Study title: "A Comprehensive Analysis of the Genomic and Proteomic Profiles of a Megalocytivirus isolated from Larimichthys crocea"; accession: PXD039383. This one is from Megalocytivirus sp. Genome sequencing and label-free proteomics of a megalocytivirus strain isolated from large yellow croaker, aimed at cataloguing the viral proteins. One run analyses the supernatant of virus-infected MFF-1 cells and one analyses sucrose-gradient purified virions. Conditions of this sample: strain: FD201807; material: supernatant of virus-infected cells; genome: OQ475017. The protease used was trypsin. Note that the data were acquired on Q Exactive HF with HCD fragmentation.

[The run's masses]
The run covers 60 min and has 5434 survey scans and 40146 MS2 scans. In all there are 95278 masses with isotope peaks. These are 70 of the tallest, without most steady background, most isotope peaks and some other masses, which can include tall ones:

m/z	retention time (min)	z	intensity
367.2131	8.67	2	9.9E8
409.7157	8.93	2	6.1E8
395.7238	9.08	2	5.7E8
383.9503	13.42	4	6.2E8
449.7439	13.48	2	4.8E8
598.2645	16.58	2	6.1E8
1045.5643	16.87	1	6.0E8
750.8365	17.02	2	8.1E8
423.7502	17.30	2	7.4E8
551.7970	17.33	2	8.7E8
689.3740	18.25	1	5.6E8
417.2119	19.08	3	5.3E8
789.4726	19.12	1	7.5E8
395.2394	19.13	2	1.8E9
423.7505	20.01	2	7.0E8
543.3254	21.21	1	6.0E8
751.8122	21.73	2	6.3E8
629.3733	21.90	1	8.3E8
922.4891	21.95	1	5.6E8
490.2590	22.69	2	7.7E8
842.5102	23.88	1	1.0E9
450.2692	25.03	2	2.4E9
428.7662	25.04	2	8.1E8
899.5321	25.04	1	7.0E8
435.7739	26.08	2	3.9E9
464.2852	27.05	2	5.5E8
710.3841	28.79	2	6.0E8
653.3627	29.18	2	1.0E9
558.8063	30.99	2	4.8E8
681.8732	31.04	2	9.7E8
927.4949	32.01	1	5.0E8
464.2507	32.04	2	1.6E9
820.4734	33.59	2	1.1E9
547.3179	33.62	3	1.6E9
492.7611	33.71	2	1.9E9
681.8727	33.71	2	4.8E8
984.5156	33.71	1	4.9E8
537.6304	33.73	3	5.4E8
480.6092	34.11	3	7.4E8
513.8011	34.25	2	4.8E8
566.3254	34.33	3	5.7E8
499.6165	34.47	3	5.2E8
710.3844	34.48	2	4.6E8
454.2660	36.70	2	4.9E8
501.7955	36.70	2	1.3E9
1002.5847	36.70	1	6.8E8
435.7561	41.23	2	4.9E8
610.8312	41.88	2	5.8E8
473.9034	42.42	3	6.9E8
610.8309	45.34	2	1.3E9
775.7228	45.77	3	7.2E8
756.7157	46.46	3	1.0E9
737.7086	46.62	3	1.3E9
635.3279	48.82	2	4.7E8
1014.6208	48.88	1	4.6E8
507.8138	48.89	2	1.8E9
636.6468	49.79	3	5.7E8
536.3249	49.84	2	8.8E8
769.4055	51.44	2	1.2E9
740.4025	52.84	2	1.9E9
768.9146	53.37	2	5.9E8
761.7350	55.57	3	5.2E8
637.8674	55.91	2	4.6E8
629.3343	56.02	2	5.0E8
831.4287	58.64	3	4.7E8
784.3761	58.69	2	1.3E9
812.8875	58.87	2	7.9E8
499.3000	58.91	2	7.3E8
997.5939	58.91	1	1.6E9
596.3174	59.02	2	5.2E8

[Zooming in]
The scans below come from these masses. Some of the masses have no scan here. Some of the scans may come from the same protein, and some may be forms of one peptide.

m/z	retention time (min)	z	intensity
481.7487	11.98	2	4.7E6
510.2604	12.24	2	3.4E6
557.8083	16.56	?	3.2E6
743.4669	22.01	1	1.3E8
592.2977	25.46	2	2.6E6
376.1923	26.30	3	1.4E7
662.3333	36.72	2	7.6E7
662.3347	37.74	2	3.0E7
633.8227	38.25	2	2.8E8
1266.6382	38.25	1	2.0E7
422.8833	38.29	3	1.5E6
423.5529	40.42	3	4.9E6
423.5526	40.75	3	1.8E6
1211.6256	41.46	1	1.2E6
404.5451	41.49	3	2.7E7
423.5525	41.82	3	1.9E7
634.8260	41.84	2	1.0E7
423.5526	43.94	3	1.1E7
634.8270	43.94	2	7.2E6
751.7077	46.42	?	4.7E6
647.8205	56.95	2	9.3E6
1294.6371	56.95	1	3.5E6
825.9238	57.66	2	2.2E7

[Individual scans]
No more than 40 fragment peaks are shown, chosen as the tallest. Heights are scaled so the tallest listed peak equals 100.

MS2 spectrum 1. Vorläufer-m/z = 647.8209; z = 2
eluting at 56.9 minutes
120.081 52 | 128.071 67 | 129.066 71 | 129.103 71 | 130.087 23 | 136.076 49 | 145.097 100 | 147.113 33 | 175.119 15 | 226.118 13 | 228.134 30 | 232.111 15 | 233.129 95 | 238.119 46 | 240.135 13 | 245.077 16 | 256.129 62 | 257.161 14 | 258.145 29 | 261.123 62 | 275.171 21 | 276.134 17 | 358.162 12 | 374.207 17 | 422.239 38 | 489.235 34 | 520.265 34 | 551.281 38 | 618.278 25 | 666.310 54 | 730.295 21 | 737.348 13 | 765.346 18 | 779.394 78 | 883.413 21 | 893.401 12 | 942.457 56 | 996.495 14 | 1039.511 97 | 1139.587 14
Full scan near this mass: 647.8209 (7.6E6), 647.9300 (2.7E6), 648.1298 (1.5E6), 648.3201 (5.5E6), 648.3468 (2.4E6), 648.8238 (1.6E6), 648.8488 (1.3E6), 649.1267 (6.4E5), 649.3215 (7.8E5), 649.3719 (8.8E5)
What each peak is: 147.113 -> y1 +K; 275.171 -> y2 +Q; 422.239 -> y3 +F; 551.281 -> y4 +E; 666.310 -> y5 +D; 779.394 -> y6 +L; 942.457 -> y7 +Y; 1039.511 -> y8 +P; 128.071 -> b1 +[Formyl]-V; 256.129 -> b2 +Q; 129.103 -> y1-H2O; 130.087 -> y1-NH3; 257.161 -> y2-H2O; 258.145 -> y2-NH3; 238.119 -> b2-H2O; 228.134 -> a2; 226.118 -> internal QP; 233.129 -> internal PY-CO; 245.077 -> internal DE; 261.123 -> internal PY; 276.134 -> internal FQ; 358.162 -> internal LDE; 374.207 -> internal PYL; 489.235 -> internal PYLD; 618.278 -> internal PYLDE; 765.346 -> internal PYLDEF; 120.081 -> Imm-F; 136.076 -> Imm-Y
Potential peptides: {"[Formyl]-VQPYLDEFQK": 0.90}

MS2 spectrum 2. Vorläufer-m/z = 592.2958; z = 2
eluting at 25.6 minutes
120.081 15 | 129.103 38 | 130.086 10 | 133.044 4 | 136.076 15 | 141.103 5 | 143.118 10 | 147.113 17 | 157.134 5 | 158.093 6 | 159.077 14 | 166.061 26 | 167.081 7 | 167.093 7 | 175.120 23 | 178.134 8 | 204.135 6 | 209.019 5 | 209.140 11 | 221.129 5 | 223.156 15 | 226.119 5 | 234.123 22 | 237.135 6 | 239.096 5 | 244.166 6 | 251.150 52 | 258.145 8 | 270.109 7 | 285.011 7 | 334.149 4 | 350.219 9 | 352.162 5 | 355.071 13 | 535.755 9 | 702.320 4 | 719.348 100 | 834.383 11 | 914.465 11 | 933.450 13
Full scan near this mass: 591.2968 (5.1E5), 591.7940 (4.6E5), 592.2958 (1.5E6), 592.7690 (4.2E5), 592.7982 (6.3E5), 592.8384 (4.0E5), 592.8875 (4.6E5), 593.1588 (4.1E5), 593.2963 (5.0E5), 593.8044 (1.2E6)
What each peak is: 175.120 -> y1 +R; 719.348 -> y5; 834.383 -> y6 +D; 933.450 -> y7 +V; 535.755 -> y8^2 +H; 251.150 -> b2 +LH; 350.219 -> b3 +V; 158.093 -> y1-NH3; 702.320 -> y5-NH3; 223.156 -> a2; 209.140 -> internal HV-CO; 237.135 -> internal HV; 352.162 -> internal HVD; 120.081 -> Imm-F
Potential peptides: {"LHVDPE[Carbamidomethyl]NFR": 0.70, "anything else": 0.30}

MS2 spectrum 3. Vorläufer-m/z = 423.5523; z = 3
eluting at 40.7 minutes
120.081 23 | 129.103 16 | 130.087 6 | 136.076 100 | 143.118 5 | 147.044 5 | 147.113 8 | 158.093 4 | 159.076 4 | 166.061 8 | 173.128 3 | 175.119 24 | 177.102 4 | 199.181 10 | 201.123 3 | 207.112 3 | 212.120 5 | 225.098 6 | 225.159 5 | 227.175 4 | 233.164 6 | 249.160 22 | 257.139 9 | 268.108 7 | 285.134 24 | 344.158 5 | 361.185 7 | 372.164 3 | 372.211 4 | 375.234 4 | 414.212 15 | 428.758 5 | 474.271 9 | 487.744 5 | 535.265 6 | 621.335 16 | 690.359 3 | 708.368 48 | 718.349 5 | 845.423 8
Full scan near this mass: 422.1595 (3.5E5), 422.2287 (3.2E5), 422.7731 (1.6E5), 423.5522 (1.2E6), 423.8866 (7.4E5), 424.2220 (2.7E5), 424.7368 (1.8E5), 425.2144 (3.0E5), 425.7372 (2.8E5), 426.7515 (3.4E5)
What each peak is: 175.119 -> y1 +R; 361.185 -> y2 +E[Carbamidomethyl]; 474.271 -> y3 +I; 621.335 -> y4 +F; 708.368 -> y5 +S; 845.423 -> y6 +H; 158.093 -> y1-NH3; 344.158 -> y2-NH3; 690.359 -> y5-H2O; 414.212 -> y6-H2O^2; 487.744 -> y7-H2O^2; 249.160 -> a2; 225.098 -> internal HS; 257.139 -> internal FH-CO; 285.134 -> internal FH; 372.164 -> internal FHS; 120.081 -> Imm-F; 136.076 -> Imm-Y
Potential peptides: {"YIFHSFIE[Carbamidomethyl]R": 0.90}

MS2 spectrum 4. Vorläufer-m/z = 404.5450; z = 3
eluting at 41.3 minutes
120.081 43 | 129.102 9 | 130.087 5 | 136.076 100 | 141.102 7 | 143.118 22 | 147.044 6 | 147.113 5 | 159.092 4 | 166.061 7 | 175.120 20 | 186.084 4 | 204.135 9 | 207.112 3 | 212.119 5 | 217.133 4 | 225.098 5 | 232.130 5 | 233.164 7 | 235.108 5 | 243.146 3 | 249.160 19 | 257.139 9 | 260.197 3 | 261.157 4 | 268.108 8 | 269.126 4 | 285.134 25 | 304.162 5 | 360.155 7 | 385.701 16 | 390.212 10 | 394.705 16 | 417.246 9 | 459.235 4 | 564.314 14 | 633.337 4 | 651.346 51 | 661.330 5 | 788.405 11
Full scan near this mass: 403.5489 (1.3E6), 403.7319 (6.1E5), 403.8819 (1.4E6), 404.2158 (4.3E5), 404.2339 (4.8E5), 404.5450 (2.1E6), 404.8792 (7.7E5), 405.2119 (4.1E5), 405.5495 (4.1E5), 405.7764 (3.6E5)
Relative to scan 3, the neutral mass is about 57.02 Da lighter. The peaks in common include scan 3's y1. Moved by the same mass: scan 3's y2 to 304.162, y3 to 417.246, y4 to 564.314, y5 to 651.346, y6 to 788.405.
What each peak is: 175.120 -> y1 +R; 304.162 -> y2 +E; 417.246 -> y3 +I; 564.314 -> y4 +F; 651.346 -> y5 +S; 788.405 -> y6 +H; 394.705 -> y6^2; 633.337 -> y5-H2O; 385.701 -> y6-H2O^2; 459.235 -> y7-H2O^2; 249.160 -> a2; 207.112 -> internal SF-CO; 225.098 -> internal HS; 235.108 -> internal SF; 257.139 -> internal FH-CO; 285.134 -> internal FH; 120.081 -> Imm-F; 136.076 -> Imm-Y
Potential peptides: {"YIFHSFIER": 0.99}

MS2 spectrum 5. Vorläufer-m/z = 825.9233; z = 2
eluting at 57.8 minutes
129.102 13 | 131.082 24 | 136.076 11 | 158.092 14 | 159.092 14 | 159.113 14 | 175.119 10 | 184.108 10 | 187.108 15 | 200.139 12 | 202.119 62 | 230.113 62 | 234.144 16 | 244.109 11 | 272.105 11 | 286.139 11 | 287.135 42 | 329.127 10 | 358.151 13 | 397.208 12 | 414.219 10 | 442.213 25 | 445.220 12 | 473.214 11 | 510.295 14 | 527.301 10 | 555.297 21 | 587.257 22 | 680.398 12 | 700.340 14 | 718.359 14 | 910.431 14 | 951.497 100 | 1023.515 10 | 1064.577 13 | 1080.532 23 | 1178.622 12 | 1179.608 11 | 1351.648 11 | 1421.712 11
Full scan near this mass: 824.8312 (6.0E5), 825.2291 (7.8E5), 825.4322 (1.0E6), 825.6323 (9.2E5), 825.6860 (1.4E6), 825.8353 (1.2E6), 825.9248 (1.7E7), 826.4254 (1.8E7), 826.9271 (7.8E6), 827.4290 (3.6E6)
What each peak is: 175.119 -> y1 +R; 910.431 -> y7; 1023.515 -> y8 +I; 1080.532 -> y9 +G; 1179.608 -> y10 +V; 1351.648 -> y12 +GD; 187.108 -> b2 +SV; 158.092 -> y1-NH3; 159.113 -> a2
Potential peptides: {"SVLGDVGITEVFSD[Carbamidomethyl]R": 0.40, "SVLGDVGITE[Carbamidomethyl]VFSDR": 0.30, "anything else": 0.30}
The doubt is over which residue is modified.

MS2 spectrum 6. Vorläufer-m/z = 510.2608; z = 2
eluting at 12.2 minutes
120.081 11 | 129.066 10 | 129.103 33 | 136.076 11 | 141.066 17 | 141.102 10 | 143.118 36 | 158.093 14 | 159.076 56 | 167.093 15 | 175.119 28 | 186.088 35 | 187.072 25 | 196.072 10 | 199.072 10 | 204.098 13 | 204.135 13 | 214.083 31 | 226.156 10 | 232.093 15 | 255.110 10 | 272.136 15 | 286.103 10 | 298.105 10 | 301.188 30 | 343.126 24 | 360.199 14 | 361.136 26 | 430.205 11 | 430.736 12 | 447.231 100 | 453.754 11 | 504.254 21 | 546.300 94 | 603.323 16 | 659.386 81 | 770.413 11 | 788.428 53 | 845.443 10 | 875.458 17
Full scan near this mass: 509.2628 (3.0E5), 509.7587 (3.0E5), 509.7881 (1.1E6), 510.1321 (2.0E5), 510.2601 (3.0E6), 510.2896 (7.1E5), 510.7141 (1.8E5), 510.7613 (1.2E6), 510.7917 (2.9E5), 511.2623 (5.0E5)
What each peak is: 175.119 -> y1 +R; 360.199 -> y3 +AN; 447.231 -> y4 +S; 546.300 -> y5 +V; 659.386 -> y6 +L; 788.428 -> y7 +E; 875.458 -> y8 +S; 232.093 -> b2 +[Carbamidomethyl]-SS; 361.136 -> b3 +E; 158.093 -> y1-NH3; 272.136 -> y2-NH3; 430.205 -> y4-NH3; 770.413 -> y7-H2O; 214.083 -> b2-H2O; 343.126 -> b3-H2O; 204.098 -> a2; 141.066 -> internal SA-H2O; 159.076 -> internal SA; 186.088 -> internal AN
Potential peptides: {"[Carbamidomethyl]-SSELVSANR": 0.85, "anything else": 0.15}

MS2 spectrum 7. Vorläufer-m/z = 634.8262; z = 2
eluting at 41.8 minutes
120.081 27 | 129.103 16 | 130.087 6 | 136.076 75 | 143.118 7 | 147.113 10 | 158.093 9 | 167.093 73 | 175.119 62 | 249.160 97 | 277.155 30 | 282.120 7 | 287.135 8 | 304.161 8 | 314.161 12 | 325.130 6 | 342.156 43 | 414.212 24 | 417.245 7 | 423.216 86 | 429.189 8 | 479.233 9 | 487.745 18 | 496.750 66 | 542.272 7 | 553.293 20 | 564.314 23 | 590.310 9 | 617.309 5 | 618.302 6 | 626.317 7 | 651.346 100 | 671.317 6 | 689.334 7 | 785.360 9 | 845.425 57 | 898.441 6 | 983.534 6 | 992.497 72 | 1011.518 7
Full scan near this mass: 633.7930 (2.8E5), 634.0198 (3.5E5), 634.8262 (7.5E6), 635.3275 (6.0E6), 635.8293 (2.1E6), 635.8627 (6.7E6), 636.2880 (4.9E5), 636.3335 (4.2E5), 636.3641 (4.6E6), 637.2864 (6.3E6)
Against scan 4, this peptide measures about 57.02 Da heavier. Recurring here: that scan's y1, y2, y3, y4 and y5. Moved by the same mass, divided by the ion's charge: that scan's y6 to 845.425, y6^2 to 423.216.
What each peak is: 175.119 -> y1 +R; 304.161 -> y2 +E; 417.245 -> y3 +I; 564.314 -> y4 +F; 651.346 -> y5 +S; 845.425 -> y6 +H[Carbamidomethyl]; 423.216 -> y6^2; 992.497 -> y7 +F; 496.750 -> y7^2; 553.293 -> y8^2 +I; 277.155 -> b2 +YI; 618.302 -> b4 +FH[Carbamidomethyl]; 158.093 -> y1-NH3; 287.135 -> y2-NH3; 414.212 -> y6-H2O^2; 487.745 -> y7-H2O^2; 249.160 -> a2; 590.310 -> a4; 626.317 -> parent-NH3^2; 282.120 -> internal H[Carbamidomethyl]S; 314.161 -> internal FH[Carbamidomethyl]-CO; 342.156 -> internal FH[Carbamidomethyl]; 429.189 -> internal FH[Carbamidomethyl]S; 542.272 -> internal IFH[Carbamidomethyl]S; 120.081 -> Imm-F; 136.076 -> Imm-Y
Potential peptides: {"YIFH[Carbamidomethyl]SFIER": 0.90}

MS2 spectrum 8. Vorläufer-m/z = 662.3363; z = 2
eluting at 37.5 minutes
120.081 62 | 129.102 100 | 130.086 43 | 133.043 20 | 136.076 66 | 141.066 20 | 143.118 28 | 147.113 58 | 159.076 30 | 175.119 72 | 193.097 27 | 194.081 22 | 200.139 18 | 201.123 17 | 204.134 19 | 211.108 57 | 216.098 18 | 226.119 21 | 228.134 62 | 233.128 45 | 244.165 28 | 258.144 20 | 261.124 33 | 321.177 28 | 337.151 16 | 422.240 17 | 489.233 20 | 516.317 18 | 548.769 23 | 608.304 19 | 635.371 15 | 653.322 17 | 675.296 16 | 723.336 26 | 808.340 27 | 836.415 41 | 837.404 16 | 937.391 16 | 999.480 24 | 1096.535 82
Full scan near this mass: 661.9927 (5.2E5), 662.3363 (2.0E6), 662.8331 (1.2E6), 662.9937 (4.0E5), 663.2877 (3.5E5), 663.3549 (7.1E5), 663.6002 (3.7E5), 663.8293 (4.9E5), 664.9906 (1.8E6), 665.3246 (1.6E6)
What each peak is: 147.113 -> y1 +K; 422.240 -> y3 +FQ; 608.304 -> y4 +E[Carbamidomethyl]; 723.336 -> y5 +D; 836.415 -> y6 +L; 999.480 -> y7 +Y; 1096.535 -> y8 +P; 548.769 -> y8^2; 228.134 -> b2 +VQ; 129.102 -> y1-H2O; 130.086 -> y1-NH3; 258.144 -> y2-NH3; 211.108 -> b2-NH3; 200.139 -> a2; 653.322 -> parent-H2O^2; 226.119 -> internal QP; 233.128 -> internal PY-CO; 261.124 -> internal PY; 489.233 -> internal PYLD; 675.296 -> internal PYLDE[Carbamidomethyl]; 120.081 -> Imm-F; 136.076 -> Imm-Y
Potential peptides: {"VQPYLDE[Carbamidomethyl]FQK": 0.70, "anything else": 0.30}

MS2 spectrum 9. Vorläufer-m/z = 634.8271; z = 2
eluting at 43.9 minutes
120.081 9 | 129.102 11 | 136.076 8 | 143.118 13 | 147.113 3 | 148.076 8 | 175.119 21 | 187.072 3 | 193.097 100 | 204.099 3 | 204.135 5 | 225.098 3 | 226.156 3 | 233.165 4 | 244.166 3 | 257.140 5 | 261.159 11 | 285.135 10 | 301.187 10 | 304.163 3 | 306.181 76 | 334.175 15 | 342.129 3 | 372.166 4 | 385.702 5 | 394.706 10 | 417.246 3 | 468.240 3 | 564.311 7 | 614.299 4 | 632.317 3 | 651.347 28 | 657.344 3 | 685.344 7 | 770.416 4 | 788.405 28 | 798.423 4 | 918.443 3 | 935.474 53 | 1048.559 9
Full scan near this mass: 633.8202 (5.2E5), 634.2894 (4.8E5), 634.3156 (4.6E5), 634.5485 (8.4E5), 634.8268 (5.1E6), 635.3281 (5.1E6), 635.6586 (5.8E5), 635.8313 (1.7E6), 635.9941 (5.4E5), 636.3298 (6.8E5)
The same precursor as scan 7, but 2 min later. A modification may sit on another residue here, which would move the fragments between the two sites. Shared peaks include scan 7's y1, y2, y3, y4 and y5.
What each peak is: 175.119 -> y1 +R; 304.163 -> y2 +E; 417.246 -> y3 +I; 564.311 -> y4 +F; 651.347 -> y5 +S; 788.405 -> y6 +H; 394.706 -> y6^2; 935.474 -> y7 +F; 468.240 -> y7^2; 1048.559 -> y8 +I; 334.175 -> b2 +[Carbamidomethyl]-YI; 385.702 -> y6-H2O^2; 918.443 -> y7-NH3; 193.097 -> a1; 306.181 -> a2; 225.098 -> internal HS; 233.165 -> internal IF-CO; 257.140 -> internal FH-CO; 261.159 -> internal IF; 285.135 -> internal FH; 372.166 -> internal FHS; 120.081 -> Imm-F; 136.076 -> Imm-Y
Potential peptides: {"[Carbamidomethyl]-YIFHSFIER": 0.85, "anything else": 0.15}

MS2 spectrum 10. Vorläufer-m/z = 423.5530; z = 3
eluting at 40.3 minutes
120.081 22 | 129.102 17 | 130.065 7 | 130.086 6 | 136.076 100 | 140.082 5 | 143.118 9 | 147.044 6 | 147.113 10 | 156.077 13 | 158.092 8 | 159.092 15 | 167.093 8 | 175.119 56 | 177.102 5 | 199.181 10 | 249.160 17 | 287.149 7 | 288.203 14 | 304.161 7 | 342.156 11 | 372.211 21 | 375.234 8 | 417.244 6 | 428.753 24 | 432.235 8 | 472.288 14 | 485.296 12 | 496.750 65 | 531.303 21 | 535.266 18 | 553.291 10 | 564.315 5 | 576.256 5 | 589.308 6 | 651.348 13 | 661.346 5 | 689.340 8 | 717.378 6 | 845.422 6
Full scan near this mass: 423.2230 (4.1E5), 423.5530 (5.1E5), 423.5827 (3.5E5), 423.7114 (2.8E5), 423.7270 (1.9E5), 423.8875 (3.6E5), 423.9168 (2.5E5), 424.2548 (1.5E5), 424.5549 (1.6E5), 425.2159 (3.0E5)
Same neutral mass as scan 7, in a different charge state. The peaks in common include that scan's y1, y2, y3, y4, y5, y6, y7^2 and y8^2.
What each peak is: 175.119 -> y1 +R; 304.161 -> y2 +E; 417.244 -> y3 +I; 564.315 -> y4 +F; 651.348 -> y5 +S; 845.422 -> y6 +H[Carbamidomethyl]; 496.750 -> y7^2 +F; 553.291 -> y8^2 +I; 158.092 -> y1-NH3; 249.160 -> a2; 342.156 -> internal FH[Carbamidomethyl]; 576.256 -> internal FH[Carbamidomethyl]SF; 120.081 -> Imm-F; 136.076 -> Imm-Y
Potential peptides: {"YIFH[Carbamidomethyl]SFIER": 0.90}

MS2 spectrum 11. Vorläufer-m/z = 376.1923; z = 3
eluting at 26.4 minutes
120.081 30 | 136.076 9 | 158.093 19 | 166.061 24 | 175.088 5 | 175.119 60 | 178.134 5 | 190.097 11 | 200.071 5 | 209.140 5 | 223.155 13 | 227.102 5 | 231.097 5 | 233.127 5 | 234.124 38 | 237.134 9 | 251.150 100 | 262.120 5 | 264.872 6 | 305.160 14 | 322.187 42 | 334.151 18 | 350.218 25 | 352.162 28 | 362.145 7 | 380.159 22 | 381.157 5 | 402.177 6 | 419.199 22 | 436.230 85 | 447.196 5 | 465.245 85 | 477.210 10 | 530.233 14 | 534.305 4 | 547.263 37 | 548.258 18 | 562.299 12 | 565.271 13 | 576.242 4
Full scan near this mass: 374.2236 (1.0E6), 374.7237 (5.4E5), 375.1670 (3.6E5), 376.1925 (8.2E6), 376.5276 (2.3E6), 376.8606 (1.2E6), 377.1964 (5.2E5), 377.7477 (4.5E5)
What each peak is: 175.119 -> y1 +R; 322.187 -> y2 +F; 436.230 -> y3 +N; 565.271 -> y4 +E; 251.150 -> b2 +LH; 350.218 -> b3 +V; 465.245 -> b4 +D; 233.127 -> b4^2; 562.299 -> b5 +P; 158.093 -> y1-NH3; 305.160 -> y2-NH3; 547.263 -> y4-H2O; 223.155 -> a2; 534.305 -> a5; 209.140 -> internal HV-CO; 227.102 -> internal PE; 234.124 -> internal NF-CO; 237.134 -> internal HV; 262.120 -> internal NF; 352.162 -> internal HVD; 120.081 -> Imm-F
Potential peptides: {"LHVDPENFR": 0.99}

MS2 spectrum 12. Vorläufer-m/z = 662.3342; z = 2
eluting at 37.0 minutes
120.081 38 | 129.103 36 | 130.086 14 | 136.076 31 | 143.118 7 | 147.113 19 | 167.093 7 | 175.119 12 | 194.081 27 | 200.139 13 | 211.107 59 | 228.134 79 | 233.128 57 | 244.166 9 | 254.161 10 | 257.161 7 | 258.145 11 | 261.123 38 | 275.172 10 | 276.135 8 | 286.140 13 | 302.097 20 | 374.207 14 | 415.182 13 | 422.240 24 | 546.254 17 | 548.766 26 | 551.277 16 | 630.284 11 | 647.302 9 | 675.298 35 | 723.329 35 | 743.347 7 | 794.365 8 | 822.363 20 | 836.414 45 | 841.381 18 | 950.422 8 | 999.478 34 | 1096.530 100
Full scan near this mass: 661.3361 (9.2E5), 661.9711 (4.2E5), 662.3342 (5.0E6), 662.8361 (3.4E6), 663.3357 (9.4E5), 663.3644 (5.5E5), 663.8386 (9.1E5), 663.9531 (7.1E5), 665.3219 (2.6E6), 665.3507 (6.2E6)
Against scan 1, this peptide measures about 29.03 Da heavier. Shared peaks include that scan's y1, y2, y3 and y4.
What each peak is: 147.113 -> y1 +K; 275.172 -> y2 +Q; 422.240 -> y3 +F; 551.277 -> y4 +E; 723.329 -> y5 +D[Carbamidomethyl]; 836.414 -> y6 +L; 999.478 -> y7 +Y; 1096.530 -> y8 +P; 548.766 -> y8^2; 228.134 -> b2 +VQ; 129.103 -> y1-H2O; 130.086 -> y1-NH3; 257.161 -> y2-H2O; 258.145 -> y2-NH3; 211.107 -> b2-NH3; 200.139 -> a2; 233.128 -> internal PY-CO; 261.123 -> internal PY; 276.135 -> internal FQ; 286.140 -> internal LD[Carbamidomethyl]; 302.097 -> internal D[Carbamidomethyl]E; 374.207 -> internal PYL; 415.182 -> internal LD[Carbamidomethyl]E; 546.254 -> internal PYLD[Carbamidomethyl]; 675.298 -> internal PYLD[Carbamidomethyl]E; 822.363 -> internal PYLD[Carbamidomethyl]EF; 120.081 -> Imm-F; 136.076 -> Imm-Y
Potential peptides: {"VQPYLD[Carbamidomethyl]EFQK": 0.70, "anything else": 0.30}

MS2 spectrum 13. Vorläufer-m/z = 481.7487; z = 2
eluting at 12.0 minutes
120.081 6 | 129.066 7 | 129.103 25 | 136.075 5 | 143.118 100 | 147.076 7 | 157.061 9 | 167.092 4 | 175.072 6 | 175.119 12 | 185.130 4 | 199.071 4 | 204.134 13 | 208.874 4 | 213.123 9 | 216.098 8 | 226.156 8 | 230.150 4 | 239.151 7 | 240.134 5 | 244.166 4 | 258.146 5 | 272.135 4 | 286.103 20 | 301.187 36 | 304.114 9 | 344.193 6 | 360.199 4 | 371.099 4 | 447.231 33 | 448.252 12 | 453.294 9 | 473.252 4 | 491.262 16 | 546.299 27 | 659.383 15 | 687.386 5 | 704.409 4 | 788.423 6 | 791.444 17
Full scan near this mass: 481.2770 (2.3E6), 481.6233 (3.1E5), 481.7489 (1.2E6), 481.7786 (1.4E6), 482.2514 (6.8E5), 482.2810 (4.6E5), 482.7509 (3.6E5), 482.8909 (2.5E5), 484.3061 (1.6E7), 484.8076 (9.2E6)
Against scan 6, the neutral mass is about 57.02 Da lighter. Recurring here: scan 6's y1, y3, y4, y5, y6 and y7. Moved by the same mass: scan 6's b2 to 175.072, b3 to 304.114.
What each peak is: 175.119 -> y1 +R; 360.199 -> y3 +AN; 447.231 -> y4 +S; 546.299 -> y5 +V; 659.383 -> y6 +L; 788.423 -> y7 +E; 175.072 -> b2 +SS; 304.114 -> b3 +E; 272.135 -> y2-NH3; 157.061 -> b2-H2O; 286.103 -> b3-H2O; 147.076 -> a2; 240.134 -> internal VSA-H2O; 258.146 -> internal VSA
Potential peptides: {"SSELVSANR": 0.99}

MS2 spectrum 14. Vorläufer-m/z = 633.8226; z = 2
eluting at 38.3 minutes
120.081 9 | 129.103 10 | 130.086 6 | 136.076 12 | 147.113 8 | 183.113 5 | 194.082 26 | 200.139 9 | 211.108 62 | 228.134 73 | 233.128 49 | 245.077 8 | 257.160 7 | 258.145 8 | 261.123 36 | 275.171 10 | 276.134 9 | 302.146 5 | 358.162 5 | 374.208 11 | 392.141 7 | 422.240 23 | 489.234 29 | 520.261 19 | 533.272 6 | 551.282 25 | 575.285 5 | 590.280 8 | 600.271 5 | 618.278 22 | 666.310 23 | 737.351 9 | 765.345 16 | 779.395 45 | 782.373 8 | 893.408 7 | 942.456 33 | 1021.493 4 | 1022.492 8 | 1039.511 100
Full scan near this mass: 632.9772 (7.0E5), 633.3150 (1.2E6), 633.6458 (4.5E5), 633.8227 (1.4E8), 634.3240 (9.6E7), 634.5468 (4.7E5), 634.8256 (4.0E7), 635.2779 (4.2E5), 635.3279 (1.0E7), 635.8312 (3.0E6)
Against scan 1, this peptide measures about 28.00 Da lighter. The peaks in common include that scan's y1, y2, y3, y4, y5, y6, y7 and y8. Moved by the same mass: that scan's b2 to 228.134.
What each peak is: 147.113 -> y1 +K; 275.171 -> y2 +Q; 422.240 -> y3 +F; 551.282 -> y4 +E; 666.310 -> y5 +D; 779.395 -> y6 +L; 942.456 -> y7 +Y; 1039.511 -> y8 +P; 520.261 -> y8^2; 228.134 -> b2 +VQ; 129.103 -> y1-H2O; 130.086 -> y1-NH3; 257.160 -> y2-H2O; 258.145 -> y2-NH3; 533.272 -> y4-H2O; 1021.493 -> y8-H2O; 1022.492 -> y8-NH3; 575.285 -> y9-H2O^2; 211.108 -> b2-NH3; 200.139 -> a2; 233.128 -> internal PY-CO; 245.077 -> internal DE; 261.123 -> internal PY; 276.134 -> internal FQ; 358.162 -> internal LDE; 374.208 -> internal PYL; 489.234 -> internal PYLD; 618.278 -> internal PYLDE; 765.345 -> internal PYLDEF; 120.081 -> Imm-F; 136.076 -> Imm-Y
Potential peptides: {"VQPYLDEFQK": 0.99}

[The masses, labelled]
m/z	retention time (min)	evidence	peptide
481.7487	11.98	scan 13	SSELVSANR
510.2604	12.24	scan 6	[Carbamidomethyl]-SSELVSANR
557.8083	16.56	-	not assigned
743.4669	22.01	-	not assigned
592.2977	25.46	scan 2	LHVDPE[Carbamidomethyl]NFR (uncertain)
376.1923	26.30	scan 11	LHVDPENFR
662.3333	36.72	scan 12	VQPYLD[Carbamidomethyl]EFQK (uncertain)
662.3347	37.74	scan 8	VQPYLDE[Carbamidomethyl]FQK (uncertain)
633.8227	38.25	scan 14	VQPYLDEFQK
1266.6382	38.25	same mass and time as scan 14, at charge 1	VQPYLDEFQK
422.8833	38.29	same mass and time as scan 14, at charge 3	VQPYLDEFQK
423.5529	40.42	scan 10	YIFH[Carbamidomethyl]SFIER
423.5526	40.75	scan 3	YIFHSFIE[Carbamidomethyl]R
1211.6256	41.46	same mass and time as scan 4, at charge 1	YIFHSFIER
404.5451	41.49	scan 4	YIFHSFIER
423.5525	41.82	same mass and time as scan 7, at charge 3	YIFH[Carbamidomethyl]SFIER
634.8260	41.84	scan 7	YIFH[Carbamidomethyl]SFIER
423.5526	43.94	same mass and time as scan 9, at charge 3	[Carbamidomethyl]-YIFHSFIER
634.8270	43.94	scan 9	[Carbamidomethyl]-YIFHSFIER
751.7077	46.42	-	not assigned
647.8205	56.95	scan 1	[Formyl]-VQPYLDEFQK
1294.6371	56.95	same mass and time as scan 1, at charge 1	[Formyl]-VQPYLDEFQK
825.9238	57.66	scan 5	SVLGDVGITEVFSD[Carbamidomethyl]R (only a guess)